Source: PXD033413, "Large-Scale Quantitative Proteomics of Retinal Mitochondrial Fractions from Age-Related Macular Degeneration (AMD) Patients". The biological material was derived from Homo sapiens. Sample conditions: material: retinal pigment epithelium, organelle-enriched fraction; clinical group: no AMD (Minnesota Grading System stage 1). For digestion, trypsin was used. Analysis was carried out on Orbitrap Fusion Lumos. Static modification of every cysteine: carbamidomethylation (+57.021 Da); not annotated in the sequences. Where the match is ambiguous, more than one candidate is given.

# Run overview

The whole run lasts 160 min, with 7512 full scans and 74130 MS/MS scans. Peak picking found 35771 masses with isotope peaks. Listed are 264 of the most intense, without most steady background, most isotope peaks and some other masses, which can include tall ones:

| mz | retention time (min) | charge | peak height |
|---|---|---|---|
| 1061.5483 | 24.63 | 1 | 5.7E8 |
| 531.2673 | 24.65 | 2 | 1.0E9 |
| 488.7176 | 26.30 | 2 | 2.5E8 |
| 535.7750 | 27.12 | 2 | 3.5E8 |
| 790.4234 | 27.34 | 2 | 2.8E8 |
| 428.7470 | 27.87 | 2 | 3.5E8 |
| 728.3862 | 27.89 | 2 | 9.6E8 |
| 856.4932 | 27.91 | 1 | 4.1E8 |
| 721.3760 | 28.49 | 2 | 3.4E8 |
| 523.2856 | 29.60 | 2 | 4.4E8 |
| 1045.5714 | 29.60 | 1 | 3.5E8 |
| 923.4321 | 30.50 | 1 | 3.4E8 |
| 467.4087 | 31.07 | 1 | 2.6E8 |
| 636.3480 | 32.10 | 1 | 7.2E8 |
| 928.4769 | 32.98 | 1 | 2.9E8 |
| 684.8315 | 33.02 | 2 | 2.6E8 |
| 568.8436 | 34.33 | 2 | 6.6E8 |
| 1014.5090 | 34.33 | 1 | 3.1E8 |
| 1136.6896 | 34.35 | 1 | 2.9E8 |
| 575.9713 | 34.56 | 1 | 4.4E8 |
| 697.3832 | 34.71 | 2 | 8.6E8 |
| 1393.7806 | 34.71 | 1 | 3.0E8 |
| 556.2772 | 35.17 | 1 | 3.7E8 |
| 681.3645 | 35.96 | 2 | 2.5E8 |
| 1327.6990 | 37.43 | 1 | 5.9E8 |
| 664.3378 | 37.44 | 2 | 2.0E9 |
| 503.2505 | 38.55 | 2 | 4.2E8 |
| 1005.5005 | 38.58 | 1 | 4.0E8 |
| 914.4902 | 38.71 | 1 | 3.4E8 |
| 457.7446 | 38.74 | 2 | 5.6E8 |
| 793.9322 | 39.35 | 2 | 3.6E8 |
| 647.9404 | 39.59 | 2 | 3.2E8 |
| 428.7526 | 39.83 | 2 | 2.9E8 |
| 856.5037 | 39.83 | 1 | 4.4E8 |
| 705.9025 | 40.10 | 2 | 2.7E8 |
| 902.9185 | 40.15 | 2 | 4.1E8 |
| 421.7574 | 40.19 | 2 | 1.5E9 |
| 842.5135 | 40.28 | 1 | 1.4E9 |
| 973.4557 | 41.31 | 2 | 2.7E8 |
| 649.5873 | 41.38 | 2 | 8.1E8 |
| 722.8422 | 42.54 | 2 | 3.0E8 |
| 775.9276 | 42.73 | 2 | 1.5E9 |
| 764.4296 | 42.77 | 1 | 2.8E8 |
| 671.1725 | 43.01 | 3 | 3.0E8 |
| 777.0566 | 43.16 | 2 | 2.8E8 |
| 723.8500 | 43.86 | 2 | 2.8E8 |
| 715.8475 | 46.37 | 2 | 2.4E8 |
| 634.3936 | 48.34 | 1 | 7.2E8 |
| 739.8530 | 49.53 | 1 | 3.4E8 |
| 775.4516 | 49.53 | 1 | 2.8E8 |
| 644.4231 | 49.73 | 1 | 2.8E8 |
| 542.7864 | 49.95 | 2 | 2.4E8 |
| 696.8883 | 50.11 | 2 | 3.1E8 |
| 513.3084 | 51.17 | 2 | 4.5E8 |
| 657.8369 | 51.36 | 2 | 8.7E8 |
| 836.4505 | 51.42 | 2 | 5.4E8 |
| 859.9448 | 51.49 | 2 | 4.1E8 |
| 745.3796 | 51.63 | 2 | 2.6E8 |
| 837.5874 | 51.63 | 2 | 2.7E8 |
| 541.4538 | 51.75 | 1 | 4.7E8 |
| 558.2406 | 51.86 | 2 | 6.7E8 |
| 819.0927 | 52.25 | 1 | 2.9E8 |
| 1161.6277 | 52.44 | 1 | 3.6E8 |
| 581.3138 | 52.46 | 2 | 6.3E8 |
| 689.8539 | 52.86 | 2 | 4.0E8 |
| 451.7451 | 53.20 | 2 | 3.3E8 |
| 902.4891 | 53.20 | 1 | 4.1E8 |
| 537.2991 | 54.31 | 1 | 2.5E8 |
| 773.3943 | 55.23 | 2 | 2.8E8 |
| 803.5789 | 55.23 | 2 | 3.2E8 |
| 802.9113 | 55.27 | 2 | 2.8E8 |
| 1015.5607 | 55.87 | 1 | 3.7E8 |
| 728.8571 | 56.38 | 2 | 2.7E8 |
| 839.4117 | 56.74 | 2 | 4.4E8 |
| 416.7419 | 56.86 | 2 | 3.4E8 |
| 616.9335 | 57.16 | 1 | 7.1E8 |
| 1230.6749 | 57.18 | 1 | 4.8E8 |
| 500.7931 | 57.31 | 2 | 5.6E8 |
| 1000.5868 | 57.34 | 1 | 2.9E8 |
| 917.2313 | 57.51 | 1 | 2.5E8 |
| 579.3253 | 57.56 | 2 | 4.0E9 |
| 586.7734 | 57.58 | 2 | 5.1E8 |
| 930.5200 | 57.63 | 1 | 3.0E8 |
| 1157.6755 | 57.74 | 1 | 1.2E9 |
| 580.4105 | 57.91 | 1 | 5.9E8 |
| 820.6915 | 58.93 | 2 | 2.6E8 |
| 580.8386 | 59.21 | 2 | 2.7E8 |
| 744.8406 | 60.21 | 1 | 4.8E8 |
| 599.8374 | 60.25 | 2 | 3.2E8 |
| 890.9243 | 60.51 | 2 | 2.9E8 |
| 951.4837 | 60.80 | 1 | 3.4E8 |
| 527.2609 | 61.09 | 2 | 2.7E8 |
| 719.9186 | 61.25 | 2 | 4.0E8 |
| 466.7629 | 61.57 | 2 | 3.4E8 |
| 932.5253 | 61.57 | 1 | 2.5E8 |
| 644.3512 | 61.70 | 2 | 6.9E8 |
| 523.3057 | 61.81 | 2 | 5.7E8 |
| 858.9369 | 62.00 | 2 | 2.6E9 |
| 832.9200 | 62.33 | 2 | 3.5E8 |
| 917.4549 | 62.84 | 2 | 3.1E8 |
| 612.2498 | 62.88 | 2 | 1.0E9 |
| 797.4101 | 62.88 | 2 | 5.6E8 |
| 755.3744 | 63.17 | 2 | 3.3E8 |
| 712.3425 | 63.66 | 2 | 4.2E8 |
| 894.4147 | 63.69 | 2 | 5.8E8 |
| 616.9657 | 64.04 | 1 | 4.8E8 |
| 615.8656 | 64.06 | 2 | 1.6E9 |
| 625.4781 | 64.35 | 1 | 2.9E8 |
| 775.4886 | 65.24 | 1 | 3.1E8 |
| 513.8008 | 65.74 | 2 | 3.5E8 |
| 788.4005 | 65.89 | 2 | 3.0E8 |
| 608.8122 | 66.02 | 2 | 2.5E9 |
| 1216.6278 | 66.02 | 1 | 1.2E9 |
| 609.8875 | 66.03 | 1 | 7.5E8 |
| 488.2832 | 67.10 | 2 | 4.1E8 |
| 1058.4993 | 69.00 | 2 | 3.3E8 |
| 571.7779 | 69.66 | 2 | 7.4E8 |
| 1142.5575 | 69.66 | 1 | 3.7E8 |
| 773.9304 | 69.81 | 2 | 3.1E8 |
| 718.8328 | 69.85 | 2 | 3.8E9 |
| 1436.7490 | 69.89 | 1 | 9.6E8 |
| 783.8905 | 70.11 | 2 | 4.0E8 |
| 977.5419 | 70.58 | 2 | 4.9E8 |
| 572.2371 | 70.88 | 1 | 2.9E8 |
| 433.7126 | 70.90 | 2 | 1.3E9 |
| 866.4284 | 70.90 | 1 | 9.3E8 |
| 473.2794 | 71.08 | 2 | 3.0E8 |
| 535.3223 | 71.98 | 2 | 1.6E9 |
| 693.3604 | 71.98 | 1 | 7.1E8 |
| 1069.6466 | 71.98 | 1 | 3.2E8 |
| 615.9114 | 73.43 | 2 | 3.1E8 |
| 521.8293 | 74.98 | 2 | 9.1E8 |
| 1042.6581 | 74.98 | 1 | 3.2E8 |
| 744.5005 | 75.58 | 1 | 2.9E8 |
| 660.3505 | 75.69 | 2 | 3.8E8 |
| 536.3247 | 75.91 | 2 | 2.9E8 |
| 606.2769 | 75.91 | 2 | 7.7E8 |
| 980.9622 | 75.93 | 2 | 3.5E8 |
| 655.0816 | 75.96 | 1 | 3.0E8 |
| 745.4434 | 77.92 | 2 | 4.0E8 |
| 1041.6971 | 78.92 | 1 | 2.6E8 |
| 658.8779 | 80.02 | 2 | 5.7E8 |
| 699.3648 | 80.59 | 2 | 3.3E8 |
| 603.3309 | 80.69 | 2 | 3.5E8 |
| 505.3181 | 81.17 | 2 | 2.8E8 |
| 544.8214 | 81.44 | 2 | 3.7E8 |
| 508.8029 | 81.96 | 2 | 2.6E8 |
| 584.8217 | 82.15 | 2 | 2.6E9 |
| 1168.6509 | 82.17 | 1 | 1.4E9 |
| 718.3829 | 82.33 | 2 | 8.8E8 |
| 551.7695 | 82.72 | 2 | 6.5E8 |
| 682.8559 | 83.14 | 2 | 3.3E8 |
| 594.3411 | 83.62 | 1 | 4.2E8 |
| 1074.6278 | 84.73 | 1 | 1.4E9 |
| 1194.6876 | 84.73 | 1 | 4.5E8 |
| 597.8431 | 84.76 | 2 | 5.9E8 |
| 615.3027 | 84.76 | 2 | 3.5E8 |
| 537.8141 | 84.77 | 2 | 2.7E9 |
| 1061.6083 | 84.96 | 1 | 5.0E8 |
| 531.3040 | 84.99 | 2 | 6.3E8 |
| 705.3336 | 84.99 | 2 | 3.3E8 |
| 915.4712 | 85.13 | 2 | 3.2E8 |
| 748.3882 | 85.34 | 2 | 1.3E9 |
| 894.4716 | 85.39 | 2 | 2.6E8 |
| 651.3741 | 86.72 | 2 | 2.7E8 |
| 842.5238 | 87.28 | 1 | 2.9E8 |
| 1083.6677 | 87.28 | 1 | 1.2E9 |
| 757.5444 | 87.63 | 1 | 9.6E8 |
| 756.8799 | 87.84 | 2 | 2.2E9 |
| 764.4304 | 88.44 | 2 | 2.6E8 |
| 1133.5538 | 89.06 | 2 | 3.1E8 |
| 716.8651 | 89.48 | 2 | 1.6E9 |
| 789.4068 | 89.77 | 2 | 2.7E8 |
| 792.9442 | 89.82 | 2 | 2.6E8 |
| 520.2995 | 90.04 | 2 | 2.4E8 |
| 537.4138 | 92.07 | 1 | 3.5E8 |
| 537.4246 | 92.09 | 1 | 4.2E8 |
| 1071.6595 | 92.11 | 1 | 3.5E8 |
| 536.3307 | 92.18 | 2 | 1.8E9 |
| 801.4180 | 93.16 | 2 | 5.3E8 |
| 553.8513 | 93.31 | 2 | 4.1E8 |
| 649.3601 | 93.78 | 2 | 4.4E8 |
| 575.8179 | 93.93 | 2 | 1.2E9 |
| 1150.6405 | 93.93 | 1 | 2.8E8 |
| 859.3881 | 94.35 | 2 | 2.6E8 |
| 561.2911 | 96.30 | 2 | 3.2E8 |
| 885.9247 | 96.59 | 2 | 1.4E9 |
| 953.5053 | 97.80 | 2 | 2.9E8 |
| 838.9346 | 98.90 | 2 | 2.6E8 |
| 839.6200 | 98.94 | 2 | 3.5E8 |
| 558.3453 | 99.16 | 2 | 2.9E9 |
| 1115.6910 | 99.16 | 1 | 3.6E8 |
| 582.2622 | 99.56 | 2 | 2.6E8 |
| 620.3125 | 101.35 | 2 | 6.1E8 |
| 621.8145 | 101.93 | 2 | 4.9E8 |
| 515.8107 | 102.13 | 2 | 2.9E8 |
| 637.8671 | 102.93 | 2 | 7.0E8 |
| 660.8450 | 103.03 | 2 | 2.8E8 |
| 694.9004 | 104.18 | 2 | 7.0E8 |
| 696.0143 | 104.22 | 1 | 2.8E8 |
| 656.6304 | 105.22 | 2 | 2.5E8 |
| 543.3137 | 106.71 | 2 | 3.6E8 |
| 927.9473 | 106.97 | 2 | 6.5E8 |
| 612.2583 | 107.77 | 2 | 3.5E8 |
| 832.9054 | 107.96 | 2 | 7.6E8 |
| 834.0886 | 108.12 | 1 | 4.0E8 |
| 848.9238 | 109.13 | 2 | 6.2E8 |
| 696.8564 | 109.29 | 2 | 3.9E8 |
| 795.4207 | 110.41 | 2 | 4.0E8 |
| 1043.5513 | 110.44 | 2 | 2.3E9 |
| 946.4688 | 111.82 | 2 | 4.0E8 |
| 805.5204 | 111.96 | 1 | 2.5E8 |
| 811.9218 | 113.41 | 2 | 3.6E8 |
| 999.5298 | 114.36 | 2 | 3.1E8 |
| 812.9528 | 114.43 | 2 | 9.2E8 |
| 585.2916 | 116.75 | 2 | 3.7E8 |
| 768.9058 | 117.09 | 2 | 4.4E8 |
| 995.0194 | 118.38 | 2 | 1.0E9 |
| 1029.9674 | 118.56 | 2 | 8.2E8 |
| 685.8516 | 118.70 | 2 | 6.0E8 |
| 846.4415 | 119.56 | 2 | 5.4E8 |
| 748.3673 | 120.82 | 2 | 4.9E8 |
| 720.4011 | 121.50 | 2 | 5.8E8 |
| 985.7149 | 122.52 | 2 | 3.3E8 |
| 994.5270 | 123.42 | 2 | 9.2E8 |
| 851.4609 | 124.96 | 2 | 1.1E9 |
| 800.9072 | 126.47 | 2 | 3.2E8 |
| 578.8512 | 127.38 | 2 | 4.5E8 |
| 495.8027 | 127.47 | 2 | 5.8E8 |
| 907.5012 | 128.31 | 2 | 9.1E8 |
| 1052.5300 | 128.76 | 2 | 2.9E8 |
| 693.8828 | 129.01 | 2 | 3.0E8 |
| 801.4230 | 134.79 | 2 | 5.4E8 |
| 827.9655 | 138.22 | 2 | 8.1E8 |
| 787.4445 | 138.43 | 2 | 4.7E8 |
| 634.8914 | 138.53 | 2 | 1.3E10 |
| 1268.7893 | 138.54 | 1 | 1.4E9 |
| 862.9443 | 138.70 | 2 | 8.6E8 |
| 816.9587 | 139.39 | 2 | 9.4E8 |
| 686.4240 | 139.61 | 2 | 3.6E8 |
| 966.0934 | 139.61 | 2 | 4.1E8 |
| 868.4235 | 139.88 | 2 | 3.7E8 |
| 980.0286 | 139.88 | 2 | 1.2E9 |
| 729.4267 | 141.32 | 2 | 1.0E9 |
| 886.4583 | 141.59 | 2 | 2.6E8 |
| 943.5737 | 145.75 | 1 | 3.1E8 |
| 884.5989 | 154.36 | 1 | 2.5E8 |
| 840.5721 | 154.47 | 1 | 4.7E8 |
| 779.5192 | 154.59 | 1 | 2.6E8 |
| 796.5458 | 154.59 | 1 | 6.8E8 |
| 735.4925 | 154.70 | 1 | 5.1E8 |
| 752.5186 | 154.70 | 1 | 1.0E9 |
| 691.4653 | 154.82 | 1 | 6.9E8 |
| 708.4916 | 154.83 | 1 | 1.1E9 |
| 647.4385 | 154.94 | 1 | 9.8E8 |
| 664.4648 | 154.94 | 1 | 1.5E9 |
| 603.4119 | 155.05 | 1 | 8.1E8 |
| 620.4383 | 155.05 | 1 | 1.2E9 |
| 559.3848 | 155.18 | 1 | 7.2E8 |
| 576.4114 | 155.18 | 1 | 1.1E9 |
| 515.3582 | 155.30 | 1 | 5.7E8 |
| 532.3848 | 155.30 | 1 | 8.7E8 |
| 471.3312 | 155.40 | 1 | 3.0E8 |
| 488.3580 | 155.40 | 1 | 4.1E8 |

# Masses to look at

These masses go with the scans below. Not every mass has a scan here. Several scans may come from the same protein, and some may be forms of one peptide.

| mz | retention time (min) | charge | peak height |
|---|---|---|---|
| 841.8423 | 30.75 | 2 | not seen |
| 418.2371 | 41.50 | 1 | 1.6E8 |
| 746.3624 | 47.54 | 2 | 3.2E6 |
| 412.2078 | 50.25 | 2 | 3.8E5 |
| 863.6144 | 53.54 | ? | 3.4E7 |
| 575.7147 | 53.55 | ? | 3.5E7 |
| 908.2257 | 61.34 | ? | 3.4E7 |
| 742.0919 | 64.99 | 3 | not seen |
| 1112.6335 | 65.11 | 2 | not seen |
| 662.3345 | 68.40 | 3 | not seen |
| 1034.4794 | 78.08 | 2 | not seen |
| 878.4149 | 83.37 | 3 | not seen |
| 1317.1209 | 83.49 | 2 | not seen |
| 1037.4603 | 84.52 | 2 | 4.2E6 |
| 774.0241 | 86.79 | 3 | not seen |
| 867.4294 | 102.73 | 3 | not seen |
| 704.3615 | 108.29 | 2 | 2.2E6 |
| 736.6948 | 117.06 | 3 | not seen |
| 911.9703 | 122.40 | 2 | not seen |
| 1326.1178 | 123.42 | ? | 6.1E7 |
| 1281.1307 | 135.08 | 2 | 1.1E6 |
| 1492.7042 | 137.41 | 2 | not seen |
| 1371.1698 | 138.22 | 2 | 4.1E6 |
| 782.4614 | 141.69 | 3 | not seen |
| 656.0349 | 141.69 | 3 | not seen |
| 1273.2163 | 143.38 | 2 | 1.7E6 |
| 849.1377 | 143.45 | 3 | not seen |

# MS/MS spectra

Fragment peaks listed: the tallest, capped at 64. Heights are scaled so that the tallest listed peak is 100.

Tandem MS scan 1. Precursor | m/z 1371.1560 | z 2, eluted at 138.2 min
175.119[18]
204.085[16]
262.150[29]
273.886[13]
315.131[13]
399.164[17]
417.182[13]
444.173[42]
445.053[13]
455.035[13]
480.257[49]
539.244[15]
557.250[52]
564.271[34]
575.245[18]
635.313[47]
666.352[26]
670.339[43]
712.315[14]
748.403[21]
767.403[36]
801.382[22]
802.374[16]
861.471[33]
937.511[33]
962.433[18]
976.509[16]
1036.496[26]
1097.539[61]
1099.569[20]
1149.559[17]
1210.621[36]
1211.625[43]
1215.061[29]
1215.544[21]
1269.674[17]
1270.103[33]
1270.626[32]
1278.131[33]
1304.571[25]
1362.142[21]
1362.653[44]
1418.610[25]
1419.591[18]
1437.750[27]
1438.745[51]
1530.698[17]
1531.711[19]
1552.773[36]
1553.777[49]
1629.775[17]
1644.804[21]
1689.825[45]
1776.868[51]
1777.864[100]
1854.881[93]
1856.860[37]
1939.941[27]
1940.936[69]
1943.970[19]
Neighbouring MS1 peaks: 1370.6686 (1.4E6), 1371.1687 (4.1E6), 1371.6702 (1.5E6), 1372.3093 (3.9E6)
Assignment: IAQPSMTASPQTEEFFDLIASSQSR
Certainty: 90%
Protein: G-protein-signaling modulator 1 (GPSM1, Q86YR5)
Explained peaks: 175.119 y1; 262.150 y2; 564.271 y5; 635.313 y6; 748.403 y7; 861.471 y8; 976.509 y9; 1270.626 y11; 1629.775 y14; 1854.881 y16; 1215.061 y22^2; 1270.103 y23-H2O^2; 1362.142 precursor-H2O^2; 1362.653 precursor-NH3^2; 417.182 int. PSMT; 575.245 int. PSMTAS
Likely interfering peptide: ADQELLMYSHDNIICGITSVAFSR (2+), giving 315.131 b3; 444.173 b4; 480.257 y4; 666.352 y6; 670.339 b6; 767.403 y7; 801.382 b7; 937.511 y9; 1097.539 y10; 1210.621 y11; 1437.750 y13; 1552.773 y14; 1689.825 y15; 1776.868 y16; 1939.941 y17

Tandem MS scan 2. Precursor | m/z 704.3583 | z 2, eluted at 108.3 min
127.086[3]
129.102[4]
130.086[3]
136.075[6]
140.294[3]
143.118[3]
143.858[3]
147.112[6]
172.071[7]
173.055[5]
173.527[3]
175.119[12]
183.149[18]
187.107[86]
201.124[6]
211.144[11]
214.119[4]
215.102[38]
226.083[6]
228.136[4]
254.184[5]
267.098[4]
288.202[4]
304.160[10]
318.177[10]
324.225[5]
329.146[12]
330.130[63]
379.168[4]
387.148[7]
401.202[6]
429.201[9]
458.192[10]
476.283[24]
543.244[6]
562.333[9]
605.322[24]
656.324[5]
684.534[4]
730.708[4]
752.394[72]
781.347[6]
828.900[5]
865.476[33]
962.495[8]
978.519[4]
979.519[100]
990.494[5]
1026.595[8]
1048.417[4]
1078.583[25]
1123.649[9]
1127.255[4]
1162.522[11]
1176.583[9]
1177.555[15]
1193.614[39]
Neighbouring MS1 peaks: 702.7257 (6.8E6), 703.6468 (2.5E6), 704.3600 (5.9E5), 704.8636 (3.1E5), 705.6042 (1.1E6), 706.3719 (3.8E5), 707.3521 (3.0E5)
Assignment: DVDVNLFESTIR
Certainty: 99%
Protein: Endoplasmic reticulum mannosyl-oligosaccharide 1,2-alpha-mannosidase (MAN1B1, Q9UKM7)
Explained peaks: 175.119 y1; 288.202 y2; 476.283 y4; 605.322 y5; 752.394 y6; 865.476 y7; 979.519 y8; 1078.583 y9; 1193.614 y10; 215.102 b2; 330.130 b3; 429.201 b4; 543.244 b5; 656.324 b6; 962.495 y8-NH3; 1176.583 y10-NH3; 187.107 a2; 401.202 a4; 214.119 int. VN; 228.136 int. NL; 329.146 int. DVN

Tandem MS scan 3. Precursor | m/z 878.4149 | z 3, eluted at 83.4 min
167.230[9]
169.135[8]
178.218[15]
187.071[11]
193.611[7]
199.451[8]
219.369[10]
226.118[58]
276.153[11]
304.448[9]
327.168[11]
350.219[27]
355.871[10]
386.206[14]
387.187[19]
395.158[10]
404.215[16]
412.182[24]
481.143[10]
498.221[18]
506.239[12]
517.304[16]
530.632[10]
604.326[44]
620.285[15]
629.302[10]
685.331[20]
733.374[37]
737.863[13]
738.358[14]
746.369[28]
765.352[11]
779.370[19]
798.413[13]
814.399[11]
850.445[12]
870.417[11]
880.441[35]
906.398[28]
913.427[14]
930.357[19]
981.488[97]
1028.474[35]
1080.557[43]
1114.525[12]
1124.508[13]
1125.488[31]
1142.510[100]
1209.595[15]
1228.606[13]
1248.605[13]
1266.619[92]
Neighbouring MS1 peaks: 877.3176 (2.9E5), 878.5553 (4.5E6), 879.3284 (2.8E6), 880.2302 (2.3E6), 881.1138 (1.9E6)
Assignment: VLHYGDLDDNPQGEVTFESLQEK
Certainty: 99%
Protein: Engulfment and cell motility protein 2 (ELMO2, Q96JJ3)
Explained peaks: 276.153 y2; 404.215 y3; 604.326 y5; 733.374 y6; 880.441 y7; 981.488 y8; 1080.557 y9; 1209.595 y10; 1266.619 y11; 746.369 y13^2; 350.219 b3; 685.331 b6; 798.413 b7; 1028.474 b9; 1142.510 b10; 620.285 b11^2; 386.206 y3-H2O; 387.187 y3-NH3; 1248.605 y11-H2O; 737.863 y13-NH3^2; 1124.508 b10-H2O; 1125.488 b10-NH3; 187.071 int. GE; 226.118 int. PQ; 412.182 int. PQGE; 738.358 y13-NH3^2 isotope

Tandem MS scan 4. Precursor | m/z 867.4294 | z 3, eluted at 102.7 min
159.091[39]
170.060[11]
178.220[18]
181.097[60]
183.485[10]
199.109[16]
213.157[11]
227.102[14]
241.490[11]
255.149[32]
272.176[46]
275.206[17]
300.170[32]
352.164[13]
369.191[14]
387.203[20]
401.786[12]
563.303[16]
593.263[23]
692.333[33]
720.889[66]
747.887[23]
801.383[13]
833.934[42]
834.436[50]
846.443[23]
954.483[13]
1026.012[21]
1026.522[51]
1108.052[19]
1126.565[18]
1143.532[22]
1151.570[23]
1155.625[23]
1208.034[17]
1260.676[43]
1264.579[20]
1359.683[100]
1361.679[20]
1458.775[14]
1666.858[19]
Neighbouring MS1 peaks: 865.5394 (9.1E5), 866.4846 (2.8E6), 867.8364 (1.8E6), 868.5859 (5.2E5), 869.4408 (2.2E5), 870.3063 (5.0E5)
Assignment: WLSYPETQHVPLSQHMLGFAMK
Certainty: 90%
Protein: Cytochrome P450 20A1 (CYP20A1, Q6UW02)
Explained peaks: 1359.683 y12; 1458.775 y13; 1026.012 y18^2; 300.170 b2; 387.203 b3; 1126.565 b19^2; 720.889 y13-H2O^2; 369.191 b3-H2O; 272.176 a2; 692.333 int. PETQHV; 159.091 imm W; 1026.522 y18^2 isotope

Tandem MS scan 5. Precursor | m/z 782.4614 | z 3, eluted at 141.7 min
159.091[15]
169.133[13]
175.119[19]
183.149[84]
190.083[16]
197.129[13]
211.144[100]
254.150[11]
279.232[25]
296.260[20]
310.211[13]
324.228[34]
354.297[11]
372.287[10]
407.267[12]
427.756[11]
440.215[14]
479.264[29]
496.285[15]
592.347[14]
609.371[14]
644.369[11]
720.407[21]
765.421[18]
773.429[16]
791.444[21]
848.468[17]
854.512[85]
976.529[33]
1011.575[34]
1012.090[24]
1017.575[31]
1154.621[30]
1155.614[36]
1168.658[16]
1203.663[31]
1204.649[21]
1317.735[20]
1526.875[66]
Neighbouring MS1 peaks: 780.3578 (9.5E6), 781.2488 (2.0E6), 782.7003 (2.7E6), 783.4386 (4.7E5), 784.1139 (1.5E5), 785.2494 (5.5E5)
Assignment: PLLPVGNKPLIWYPLNLLER
Certainty: 90%
Protein: Translation initiation factor eIF2B subunit gamma (EIF2B3, Q9NR50)
Explained peaks: 175.119 y1; 644.369 y5; 854.512 y7; 427.756 y7^2; 1017.575 y8; 1203.663 y9; 1526.875 y12; 1011.575 y17^2; 211.144 b2; 324.228 b3; 183.149 a2; 169.133 int. PV-CO; 197.129 int. PV; 254.150 int. PVG; 310.211 int. LPV; 496.285 int. PVGNK; 159.091 imm W

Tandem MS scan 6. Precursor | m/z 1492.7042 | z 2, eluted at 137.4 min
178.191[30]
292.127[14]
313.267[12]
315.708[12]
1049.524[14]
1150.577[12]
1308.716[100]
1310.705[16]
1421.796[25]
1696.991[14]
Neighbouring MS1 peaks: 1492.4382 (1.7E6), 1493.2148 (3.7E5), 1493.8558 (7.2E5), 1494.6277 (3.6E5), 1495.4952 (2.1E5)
Assignment: YQTDCAPNNGYFMIPLYDKGDFILK via the M+1 peak
Certainty: 60%
Protein: BOS complex subunit NOMO2 (NOMO2, Q5JPE7) (or a close relative), if the peptide is right
Explained peaks: 1308.716 y11; 1421.796 y12; 292.127 b2

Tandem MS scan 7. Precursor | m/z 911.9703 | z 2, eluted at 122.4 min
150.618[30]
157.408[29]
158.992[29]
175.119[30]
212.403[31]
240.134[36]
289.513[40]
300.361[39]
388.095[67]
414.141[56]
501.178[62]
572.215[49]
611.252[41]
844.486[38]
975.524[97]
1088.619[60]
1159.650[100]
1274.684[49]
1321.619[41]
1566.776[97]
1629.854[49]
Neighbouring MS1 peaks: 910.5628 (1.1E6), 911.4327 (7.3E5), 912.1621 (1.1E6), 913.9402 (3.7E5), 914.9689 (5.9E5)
Assignment: KQYEDALMQLESVLR
Certainty: 99%
Protein: Cytochrome P450 20A1 (CYP20A1, Q6UW02)
Explained peaks: 175.119 y1; 844.486 y7; 975.524 y8; 1088.619 y9; 1159.650 y10; 1274.684 y11; 1566.776 y13; 240.134 b2-NH3

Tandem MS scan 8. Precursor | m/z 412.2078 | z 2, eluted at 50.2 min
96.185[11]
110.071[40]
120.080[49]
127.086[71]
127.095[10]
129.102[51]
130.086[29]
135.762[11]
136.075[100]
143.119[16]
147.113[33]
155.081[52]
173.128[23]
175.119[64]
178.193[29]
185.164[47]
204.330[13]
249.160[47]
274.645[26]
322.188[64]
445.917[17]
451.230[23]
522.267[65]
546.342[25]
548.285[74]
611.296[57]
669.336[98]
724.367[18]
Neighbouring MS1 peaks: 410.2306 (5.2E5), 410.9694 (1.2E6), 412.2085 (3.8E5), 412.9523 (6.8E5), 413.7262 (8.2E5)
Assignment: GPFAEFR
Certainty: 99%
Protein: Dol-P-Glc:Glc(2)Man(9)GlcNAc(2)-PP-Dol alpha-1,2-glucosyltransferase (ALG10, Q5BKT4) (or a close relative)
Explained peaks: 175.119 y1; 322.188 y2; 451.230 y3; 522.267 y4; 669.336 y5; 155.081 b2; 127.086 a2; 120.080 imm F

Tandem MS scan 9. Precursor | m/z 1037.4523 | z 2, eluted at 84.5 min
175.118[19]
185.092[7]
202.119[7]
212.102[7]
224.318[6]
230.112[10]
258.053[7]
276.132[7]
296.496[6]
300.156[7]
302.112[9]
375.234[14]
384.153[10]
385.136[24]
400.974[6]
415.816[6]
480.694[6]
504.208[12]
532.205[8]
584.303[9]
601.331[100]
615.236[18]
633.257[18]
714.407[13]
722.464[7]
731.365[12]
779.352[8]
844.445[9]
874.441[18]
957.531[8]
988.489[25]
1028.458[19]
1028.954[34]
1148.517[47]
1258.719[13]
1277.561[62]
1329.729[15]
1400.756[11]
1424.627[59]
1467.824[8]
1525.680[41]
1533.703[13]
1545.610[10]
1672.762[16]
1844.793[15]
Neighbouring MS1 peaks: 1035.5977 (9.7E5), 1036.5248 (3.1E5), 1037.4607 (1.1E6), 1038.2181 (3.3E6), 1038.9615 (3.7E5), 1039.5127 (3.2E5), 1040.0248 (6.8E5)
Assignment: QTGDFTFECNCLPETVR
Certainty: 99%
Protein: Notch homolog 2 N-terminal-like protein A (NOTCH2NLA, Q7Z3S9) (or a close relative)
Explained peaks: 175.118 y1; 375.234 y3; 601.331 y5; 714.407 y6; 874.441 y7; 988.489 y8; 1148.517 y9; 1277.561 y10; 1424.627 y11; 1525.680 y12; 1672.762 y13; 1844.793 y15; 230.112 b2; 584.303 y5-NH3; 212.102 b2-H2O; 384.153 b4-H2O; 385.136 b4-NH3; 532.205 b5-NH3; 633.257 b6-NH3; 202.119 a2; 1028.458 precursor-H2O^2; 1028.954 precursor-NH3^2

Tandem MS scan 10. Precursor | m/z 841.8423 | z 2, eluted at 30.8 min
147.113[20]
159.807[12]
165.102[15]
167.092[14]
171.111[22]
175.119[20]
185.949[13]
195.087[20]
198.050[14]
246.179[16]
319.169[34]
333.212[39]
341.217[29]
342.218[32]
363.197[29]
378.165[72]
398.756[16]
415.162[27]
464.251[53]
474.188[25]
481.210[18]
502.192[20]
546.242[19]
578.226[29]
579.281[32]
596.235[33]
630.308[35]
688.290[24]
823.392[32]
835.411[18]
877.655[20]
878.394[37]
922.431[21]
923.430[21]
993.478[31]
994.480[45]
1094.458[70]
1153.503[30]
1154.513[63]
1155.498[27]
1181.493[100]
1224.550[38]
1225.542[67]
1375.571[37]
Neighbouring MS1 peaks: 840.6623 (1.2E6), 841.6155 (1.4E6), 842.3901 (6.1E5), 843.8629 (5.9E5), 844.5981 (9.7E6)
Assignment: FCGHSSECWNVGSR
Certainty: 90%
Protein: Heparan sulfate 2-O-sulfotransferase 1 (HS2ST1, Q7LGA3)
Explained peaks: 175.119 y1; 319.169 y3; 878.394 y7; 1094.458 y9; 1181.493 y10; 1375.571 y12; 688.290 y12^2; 502.192 b4; 474.188 a4

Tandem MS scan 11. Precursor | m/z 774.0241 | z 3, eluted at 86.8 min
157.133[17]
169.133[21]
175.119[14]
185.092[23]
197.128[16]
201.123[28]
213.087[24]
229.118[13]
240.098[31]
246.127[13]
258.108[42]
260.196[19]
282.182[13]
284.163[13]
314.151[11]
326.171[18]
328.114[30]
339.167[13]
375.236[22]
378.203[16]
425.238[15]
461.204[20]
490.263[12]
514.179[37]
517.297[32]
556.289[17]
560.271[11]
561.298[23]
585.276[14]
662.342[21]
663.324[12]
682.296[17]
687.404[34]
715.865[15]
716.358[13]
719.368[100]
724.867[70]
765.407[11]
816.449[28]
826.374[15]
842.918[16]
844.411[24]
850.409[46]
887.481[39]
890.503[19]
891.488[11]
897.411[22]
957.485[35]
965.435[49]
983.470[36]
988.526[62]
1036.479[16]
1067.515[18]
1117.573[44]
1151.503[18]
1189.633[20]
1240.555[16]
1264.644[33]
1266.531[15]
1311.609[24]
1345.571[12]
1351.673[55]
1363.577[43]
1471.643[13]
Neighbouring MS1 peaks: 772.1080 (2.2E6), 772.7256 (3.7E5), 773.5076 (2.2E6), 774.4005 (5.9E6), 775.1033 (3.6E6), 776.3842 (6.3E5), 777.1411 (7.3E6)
Assignment: MKPDIVCIPDDADMGTADSLR
Certainty: 99%
Protein: Translation initiation factor eIF2B subunit gamma (EIF2B3, Q9NR50)
Explained peaks: 175.119 y1; 375.236 y3; 490.263 y4; 561.298 y5; 662.342 y6; 719.368 y7; 850.409 y8; 965.435 y9; 1036.479 y10; 1151.503 y11; 1266.531 y12; 1363.577 y13; 682.296 y13^2; 844.411 b7; 957.485 b8; 1345.571 y13-H2O; 326.171 int. PDI; 328.114 int. PDD; 425.238 int. PDIV; 514.179 int. PDDAD

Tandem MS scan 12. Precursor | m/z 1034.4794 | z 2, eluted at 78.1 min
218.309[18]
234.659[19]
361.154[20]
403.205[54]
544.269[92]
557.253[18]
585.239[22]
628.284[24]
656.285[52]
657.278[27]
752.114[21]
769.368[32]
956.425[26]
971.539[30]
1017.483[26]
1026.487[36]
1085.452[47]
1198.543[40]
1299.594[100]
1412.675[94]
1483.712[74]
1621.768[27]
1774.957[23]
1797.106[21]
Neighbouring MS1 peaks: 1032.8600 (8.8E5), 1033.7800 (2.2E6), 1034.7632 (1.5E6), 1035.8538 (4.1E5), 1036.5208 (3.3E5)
Assignment: CSLSHAITLEFYQDGNGR
Certainty: 90%
Protein: BOS complex subunit NOMO2 (NOMO2, Q5JPE7) (or a close relative)
Explained peaks: 403.205 y4; 956.425 y8; 1085.452 y9; 1198.543 y10; 1299.594 y11; 1412.675 y12; 1483.712 y13; 361.154 b3; 585.239 b5; 656.285 b6; 769.368 b7; 628.284 y6-H2O; 557.253 a5

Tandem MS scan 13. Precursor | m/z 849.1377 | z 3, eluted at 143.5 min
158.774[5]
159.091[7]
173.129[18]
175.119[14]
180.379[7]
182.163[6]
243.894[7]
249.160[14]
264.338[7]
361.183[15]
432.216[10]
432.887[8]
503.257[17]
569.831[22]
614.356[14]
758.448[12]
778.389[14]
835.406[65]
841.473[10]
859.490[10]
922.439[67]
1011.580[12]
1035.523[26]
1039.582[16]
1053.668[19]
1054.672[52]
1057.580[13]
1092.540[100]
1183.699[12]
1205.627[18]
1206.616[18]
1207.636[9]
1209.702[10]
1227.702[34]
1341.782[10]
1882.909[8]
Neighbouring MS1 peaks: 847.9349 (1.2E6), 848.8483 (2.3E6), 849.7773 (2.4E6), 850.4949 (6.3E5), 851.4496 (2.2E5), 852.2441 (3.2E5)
Assignment: YIGPLTITPTVALIGLSGFQAAGER
Certainty: 99%
Protein: Solute carrier family 23 member 2 (SLC23A2, Q9UGH3)
Explained peaks: 175.119 y1; 361.183 y3; 432.216 y4; 503.257 y5; 778.389 y7; 835.406 y8; 922.439 y9; 1035.523 y10; 1092.540 y11; 1205.627 y12; 758.448 b7; 859.490 b8; 1057.580 b10; 1227.702 b12; 841.473 b8-H2O; 1039.582 b10-H2O; 1209.702 b12-H2O; 249.160 a2

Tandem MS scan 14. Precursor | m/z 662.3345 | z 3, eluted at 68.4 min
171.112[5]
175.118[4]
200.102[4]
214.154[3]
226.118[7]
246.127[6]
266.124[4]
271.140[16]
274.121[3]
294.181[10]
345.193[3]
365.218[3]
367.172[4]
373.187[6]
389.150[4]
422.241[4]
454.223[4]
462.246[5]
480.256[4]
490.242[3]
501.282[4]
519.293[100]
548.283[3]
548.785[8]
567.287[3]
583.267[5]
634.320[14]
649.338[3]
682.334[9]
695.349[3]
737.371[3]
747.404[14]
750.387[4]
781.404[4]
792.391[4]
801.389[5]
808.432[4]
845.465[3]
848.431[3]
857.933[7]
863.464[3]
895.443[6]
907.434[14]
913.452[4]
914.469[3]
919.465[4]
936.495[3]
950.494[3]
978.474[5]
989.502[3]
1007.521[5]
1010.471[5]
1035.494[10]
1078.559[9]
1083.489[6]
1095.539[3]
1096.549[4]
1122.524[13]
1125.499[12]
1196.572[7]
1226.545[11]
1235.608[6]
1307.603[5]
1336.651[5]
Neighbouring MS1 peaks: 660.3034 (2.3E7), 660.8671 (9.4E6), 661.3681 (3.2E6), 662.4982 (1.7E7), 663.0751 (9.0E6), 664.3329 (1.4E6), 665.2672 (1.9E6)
Assignment: AAQIGAHTLSGACLDPGAFK
Certainty: 99%
Protein: Electron transfer flavoprotein-ubiquinone oxidoreductase, mitochondrial (ETFDH, Q16134)
Explained peaks: 294.181 y2; 365.218 y3; 422.241 y4; 519.293 y5; 634.320 y6; 747.404 y7; 907.434 y8; 454.223 y8^2; 978.474 y9; 1035.494 y10; 1122.524 y11; 1235.608 y12; 1336.651 y13; 801.389 y16^2; 857.933 y17^2; 271.140 b3; 649.338 b7; 750.387 b8; 863.464 b9; 950.494 b10; 1007.521 b11; 1078.559 b12; 792.391 y16-H2O^2; 913.452 y18-NH3^2; 845.465 b9-H2O; 989.502 b11-H2O; 171.112 int. IG; 200.102 int. AQ; 226.118 int. PGA; 246.127 int. CL-CO; 266.124 int. GAH; 274.121 int. CL; 367.172 int. GAHT; 373.187 int. PGAF; 389.150 int. CLD

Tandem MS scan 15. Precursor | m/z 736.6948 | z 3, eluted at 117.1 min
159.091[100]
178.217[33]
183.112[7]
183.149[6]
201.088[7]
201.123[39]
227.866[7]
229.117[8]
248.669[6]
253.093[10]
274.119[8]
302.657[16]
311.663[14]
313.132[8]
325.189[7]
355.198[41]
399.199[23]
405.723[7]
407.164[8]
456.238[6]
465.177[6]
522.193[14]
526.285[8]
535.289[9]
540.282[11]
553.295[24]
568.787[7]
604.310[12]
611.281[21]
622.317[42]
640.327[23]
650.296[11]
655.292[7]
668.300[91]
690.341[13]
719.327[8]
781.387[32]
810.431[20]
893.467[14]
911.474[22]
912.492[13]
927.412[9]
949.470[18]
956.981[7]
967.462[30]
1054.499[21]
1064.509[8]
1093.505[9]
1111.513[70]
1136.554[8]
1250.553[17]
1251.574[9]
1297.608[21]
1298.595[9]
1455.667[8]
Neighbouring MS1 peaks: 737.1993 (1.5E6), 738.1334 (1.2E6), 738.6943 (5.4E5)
Assignment: no peptide assigned

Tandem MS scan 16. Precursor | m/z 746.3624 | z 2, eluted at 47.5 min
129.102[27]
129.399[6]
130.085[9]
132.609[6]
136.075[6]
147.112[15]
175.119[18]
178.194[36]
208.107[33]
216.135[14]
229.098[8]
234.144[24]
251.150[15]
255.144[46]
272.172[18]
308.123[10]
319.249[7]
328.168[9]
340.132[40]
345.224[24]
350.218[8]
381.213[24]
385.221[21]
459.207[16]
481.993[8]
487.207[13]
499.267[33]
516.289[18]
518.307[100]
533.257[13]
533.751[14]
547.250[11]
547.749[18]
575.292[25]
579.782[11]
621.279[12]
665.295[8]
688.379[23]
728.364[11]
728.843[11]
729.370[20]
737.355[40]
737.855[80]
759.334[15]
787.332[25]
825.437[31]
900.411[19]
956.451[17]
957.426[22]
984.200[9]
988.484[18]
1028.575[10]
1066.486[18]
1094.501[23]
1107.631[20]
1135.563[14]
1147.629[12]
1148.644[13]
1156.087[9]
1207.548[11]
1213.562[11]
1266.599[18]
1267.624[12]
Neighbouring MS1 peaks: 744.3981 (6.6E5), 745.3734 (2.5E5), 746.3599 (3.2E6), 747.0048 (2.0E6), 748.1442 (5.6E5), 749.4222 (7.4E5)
Assignment: QPMFYHLGHFSK
Certainty: 99%
Protein: Lysosomal acid glucosylceramidase (GBA1, P04062)
Explained peaks: 147.112 y1; 234.144 y2; 381.213 y3; 575.292 y5; 688.379 y6; 825.437 y7; 988.484 y8; 1135.563 y9; 1266.599 y10; 129.102 y1-H2O; 130.085 y1-NH3; 216.135 y2-H2O; 208.107 b2-H2O; 340.132 b3-NH3; 487.207 b4-NH3; 787.332 b6-NH3; 900.411 b7-NH3; 956.451 b8-H2O; 957.426 b8-NH3; 1094.501 b9-NH3; 547.250 b9-H2O^2; 547.749 b9-NH3^2; 621.279 b10-NH3^2; 737.355 precursor-H2O^2; 737.855 precursor-NH3^2; 229.098 int. PM; 251.150 int. HL; 136.075 imm Y

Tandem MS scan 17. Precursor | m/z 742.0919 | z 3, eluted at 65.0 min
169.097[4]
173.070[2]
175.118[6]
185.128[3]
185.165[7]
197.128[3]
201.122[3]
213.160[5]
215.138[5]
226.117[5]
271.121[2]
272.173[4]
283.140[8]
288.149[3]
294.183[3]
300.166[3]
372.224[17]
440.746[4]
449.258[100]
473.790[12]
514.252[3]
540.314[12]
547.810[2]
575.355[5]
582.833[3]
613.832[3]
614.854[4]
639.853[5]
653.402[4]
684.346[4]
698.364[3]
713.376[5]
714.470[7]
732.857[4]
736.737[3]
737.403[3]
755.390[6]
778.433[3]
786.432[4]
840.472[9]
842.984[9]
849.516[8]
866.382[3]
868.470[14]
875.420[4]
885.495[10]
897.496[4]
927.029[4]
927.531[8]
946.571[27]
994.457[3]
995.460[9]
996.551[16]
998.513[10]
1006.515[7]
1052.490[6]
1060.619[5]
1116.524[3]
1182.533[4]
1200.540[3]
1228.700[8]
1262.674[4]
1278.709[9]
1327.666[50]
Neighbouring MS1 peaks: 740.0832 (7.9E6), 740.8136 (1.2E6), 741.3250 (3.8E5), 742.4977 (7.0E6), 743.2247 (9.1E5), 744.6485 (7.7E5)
Assignment: MRPEIAGLKPANPPVLPAPQK
Certainty: 99%
Protein: Endoplasmic reticulum mannosyl-oligosaccharide 1,2-alpha-mannosidase (MAN1B1, Q9UKM7)
Explained peaks: 372.224 y3; 540.314 y5; 653.402 y6; 849.516 y8; 946.571 y9; 473.790 y9^2; 1060.619 y10; 1228.700 y12; 614.854 y12^2; 288.149 b2; 514.252 b4; 698.364 b6; 755.390 b7; 868.470 b8; 996.551 b9; 582.833 b11^2; 1278.709 b12; 639.853 b12^2; 786.432 b15^2; 842.984 b16^2; 927.029 b18^2; 271.121 b2-NH3; 840.472 a8; 283.140 int. PAN; 294.183 int. PPV; 575.355 int. PPVLPA; 927.531 b18^2 isotope

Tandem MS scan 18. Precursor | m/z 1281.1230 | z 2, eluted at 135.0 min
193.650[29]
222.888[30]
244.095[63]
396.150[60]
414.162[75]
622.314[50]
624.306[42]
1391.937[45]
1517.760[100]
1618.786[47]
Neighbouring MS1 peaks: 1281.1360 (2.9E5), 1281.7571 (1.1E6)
Assignment: NESTVPESVTPVEGDWLVWTSTK
Certainty: 60%
Protein: Neurobeachin-like protein 1 (NBEAL1, Q6ZS30), if the peptide is right
Explained peaks: 622.314 y5; 1517.760 y13; 1618.786 y14; 244.095 b2; 414.162 b4-H2O

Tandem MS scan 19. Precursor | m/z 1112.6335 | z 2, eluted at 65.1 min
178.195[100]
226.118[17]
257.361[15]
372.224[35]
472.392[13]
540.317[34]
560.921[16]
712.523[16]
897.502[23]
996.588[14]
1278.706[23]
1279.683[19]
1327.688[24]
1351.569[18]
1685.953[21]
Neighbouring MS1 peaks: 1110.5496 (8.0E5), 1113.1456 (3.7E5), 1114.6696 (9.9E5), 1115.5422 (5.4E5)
Same neutral mass as scan 17, at another charge and at about the same time. The peaks in common include that scan's b12, y3 and y5.
Assignment: MRPEIAGLKPANPPVLPAPQK
Certainty: 60%
Protein: Endoplasmic reticulum mannosyl-oligosaccharide 1,2-alpha-mannosidase (MAN1B1, Q9UKM7), if the peptide is right
Explained peaks: 372.224 y3; 540.317 y5; 1278.706 b12

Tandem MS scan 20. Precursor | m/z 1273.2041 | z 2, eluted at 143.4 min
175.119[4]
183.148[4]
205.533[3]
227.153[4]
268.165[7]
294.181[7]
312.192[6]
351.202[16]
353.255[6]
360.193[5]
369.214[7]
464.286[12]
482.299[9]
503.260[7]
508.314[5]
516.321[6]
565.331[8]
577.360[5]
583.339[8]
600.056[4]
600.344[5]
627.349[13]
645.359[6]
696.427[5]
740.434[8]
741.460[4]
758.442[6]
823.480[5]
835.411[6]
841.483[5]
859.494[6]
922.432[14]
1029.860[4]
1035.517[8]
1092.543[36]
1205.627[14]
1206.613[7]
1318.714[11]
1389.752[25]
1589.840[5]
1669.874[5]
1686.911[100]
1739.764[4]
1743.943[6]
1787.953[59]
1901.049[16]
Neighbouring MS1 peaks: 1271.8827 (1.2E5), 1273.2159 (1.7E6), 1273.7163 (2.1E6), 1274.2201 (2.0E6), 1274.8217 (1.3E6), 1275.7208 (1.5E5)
The same neutral mass as scan 13, in a different charge state and at about the same time. Recurring here: that scan's b8, y1, y5, y8, y9, y10, y11 and y12.
Assignment: YIGPLTITPTVALIGLSGFQAAGER
Certainty: 99%
Protein: Solute carrier family 23 member 2 (SLC23A2, Q9UGH3)
Explained peaks: 175.119 y1; 503.260 y5; 835.411 y8; 922.432 y9; 1035.517 y10; 1092.543 y11; 1205.627 y12; 1318.714 y13; 1389.752 y14; 1589.840 y16; 1686.911 y17; 1787.953 y18; 1901.049 y19; 645.359 b6; 758.442 b7; 859.494 b8; 1669.874 y17-NH3; 627.349 b6-H2O; 740.434 b7-H2O; 841.483 b8-H2O; 268.165 int. IGP; 294.181 int. PLT-H2O; 312.192 int. PLT; 369.214 int. GPLT; 482.299 int. PTVAL

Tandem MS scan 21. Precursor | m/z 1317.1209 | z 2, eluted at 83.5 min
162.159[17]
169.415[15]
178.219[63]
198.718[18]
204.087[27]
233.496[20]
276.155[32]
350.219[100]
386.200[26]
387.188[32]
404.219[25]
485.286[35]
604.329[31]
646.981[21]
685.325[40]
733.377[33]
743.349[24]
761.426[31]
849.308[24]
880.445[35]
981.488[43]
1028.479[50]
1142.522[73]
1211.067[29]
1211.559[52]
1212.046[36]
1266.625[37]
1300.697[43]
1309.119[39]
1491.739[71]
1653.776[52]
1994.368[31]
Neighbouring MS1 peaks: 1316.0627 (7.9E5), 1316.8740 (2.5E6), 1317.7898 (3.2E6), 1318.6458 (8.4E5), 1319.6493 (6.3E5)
The same neutral mass as scan 3, at another charge and at about the same time. The peaks in common include scan 3's b10, y2, y3, y5, y6, y7, y8 and y11.
Assignment: VLHYGDLDDNPQGEVTFESLQEK
Certainty: 99%
Protein: Engulfment and cell motility protein 2 (ELMO2, Q96JJ3)
Explained peaks: 276.155 y2; 404.219 y3; 604.329 y5; 733.377 y6; 880.445 y7; 981.488 y8; 1266.625 y11; 1491.739 y13; 1211.067 y21^2; 350.219 b3; 685.325 b6; 1028.479 b9; 1142.522 b10; 386.200 y3-H2O; 387.188 y3-NH3; 1211.559 y21^2 isotope

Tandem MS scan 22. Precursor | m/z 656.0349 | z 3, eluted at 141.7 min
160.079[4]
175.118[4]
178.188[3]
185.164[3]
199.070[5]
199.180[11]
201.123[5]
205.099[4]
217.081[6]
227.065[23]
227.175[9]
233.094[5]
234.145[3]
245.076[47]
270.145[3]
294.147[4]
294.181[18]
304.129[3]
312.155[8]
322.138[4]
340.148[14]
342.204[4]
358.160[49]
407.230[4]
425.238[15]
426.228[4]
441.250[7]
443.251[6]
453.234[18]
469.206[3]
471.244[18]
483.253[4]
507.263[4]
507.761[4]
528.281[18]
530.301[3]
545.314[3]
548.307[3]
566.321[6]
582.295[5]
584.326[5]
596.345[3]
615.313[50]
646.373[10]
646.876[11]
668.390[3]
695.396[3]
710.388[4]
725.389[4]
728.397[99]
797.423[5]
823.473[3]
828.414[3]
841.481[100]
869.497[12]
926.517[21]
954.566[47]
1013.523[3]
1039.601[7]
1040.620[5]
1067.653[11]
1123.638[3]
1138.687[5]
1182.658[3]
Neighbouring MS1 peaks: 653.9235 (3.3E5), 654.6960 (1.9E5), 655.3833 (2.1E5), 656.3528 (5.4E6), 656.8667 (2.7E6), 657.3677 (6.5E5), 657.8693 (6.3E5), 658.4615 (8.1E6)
Assignment: MTPSNIAIVLGPNLLWAR
Certainty: 90%
Protein: Rho GTPase-activating protein 17 (ARHGAP17, Q68EM7)
Explained peaks: 175.118 y1; 545.314 y4; 869.497 y7; 926.517 y8; 1039.601 y9; 233.094 b2; 828.414 b8; 205.099 a2

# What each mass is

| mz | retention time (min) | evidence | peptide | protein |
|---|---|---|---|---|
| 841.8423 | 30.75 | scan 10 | FCGHSSECWNVGSR | HS2ST1 |
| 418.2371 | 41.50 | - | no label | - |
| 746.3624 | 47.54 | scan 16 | QPMFYHLGHFSK | GBA1 |
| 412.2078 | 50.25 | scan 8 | GPFAEFR | ALG10 (or a close relative) |
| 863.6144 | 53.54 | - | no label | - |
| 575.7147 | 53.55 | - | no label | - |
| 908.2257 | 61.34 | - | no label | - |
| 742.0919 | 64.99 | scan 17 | MRPEIAGLKPANPPVLPAPQK | MAN1B1 |
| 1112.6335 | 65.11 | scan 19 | MRPEIAGLKPANPPVLPAPQK (uncertain) | MAN1B1, if the peptide is right |
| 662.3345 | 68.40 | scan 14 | AAQIGAHTLSGACLDPGAFK | ETFDH |
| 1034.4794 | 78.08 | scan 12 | CSLSHAITLEFYQDGNGR | NOMO2 (or a close relative) |
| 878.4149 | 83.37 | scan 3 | VLHYGDLDDNPQGEVTFESLQEK | ELMO2 |
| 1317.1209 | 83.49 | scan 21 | VLHYGDLDDNPQGEVTFESLQEK | ELMO2 |
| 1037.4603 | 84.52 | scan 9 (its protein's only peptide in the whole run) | QTGDFTFECNCLPETVR | NOTCH2NLA (or a close relative) (rests on one peptide) |
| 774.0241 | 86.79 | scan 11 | MKPDIVCIPDDADMGTADSLR | EIF2B3 |
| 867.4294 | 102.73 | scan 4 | WLSYPETQHVPLSQHMLGFAMK | CYP20A1 |
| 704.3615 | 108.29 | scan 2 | DVDVNLFESTIR | MAN1B1 |
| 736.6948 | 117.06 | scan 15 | no label | - |
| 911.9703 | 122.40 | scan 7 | KQYEDALMQLESVLR | CYP20A1 |
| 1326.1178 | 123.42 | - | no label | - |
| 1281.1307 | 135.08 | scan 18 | NESTVPESVTPVEGDWLVWTSTK (uncertain) | NBEAL1, if the peptide is right |
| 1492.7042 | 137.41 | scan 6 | YQTDCAPNNGYFMIPLYDKGDFILK via the M+1 peak (uncertain) | NOMO2 (or a close relative), if the peptide is right |
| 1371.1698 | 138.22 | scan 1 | IAQPSMTASPQTEEFFDLIASSQSR | GPSM1 |
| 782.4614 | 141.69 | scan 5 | PLLPVGNKPLIWYPLNLLER | EIF2B3 |
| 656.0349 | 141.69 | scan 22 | MTPSNIAIVLGPNLLWAR | ARHGAP17 |
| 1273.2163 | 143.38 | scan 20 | YIGPLTITPTVALIGLSGFQAAGER | SLC23A2 |
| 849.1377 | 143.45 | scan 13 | YIGPLTITPTVALIGLSGFQAAGER | SLC23A2 |

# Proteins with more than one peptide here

- Scans 2 and 17: 2 peptides of Endoplasmic reticulum mannosyl-oligosaccharide 1,2-alpha-mannosidase (MAN1B1, Q9UKM7). These scans cover residues 121-141 and 323-334 of its 699 residues. Scan 19 may belong here too.
- Scans 4 and 7: 2 peptides of Cytochrome P450 20A1 (CYP20A1, Q6UW02). These scans cover residues 153-174 and 222-236 of its 462 residues.
- Scans 5 and 11: 2 peptides of Translation initiation factor eIF2B subunit gamma (EIF2B3, Q9NR50). These scans cover residues 26-45 and 71-91 of its 452 residues.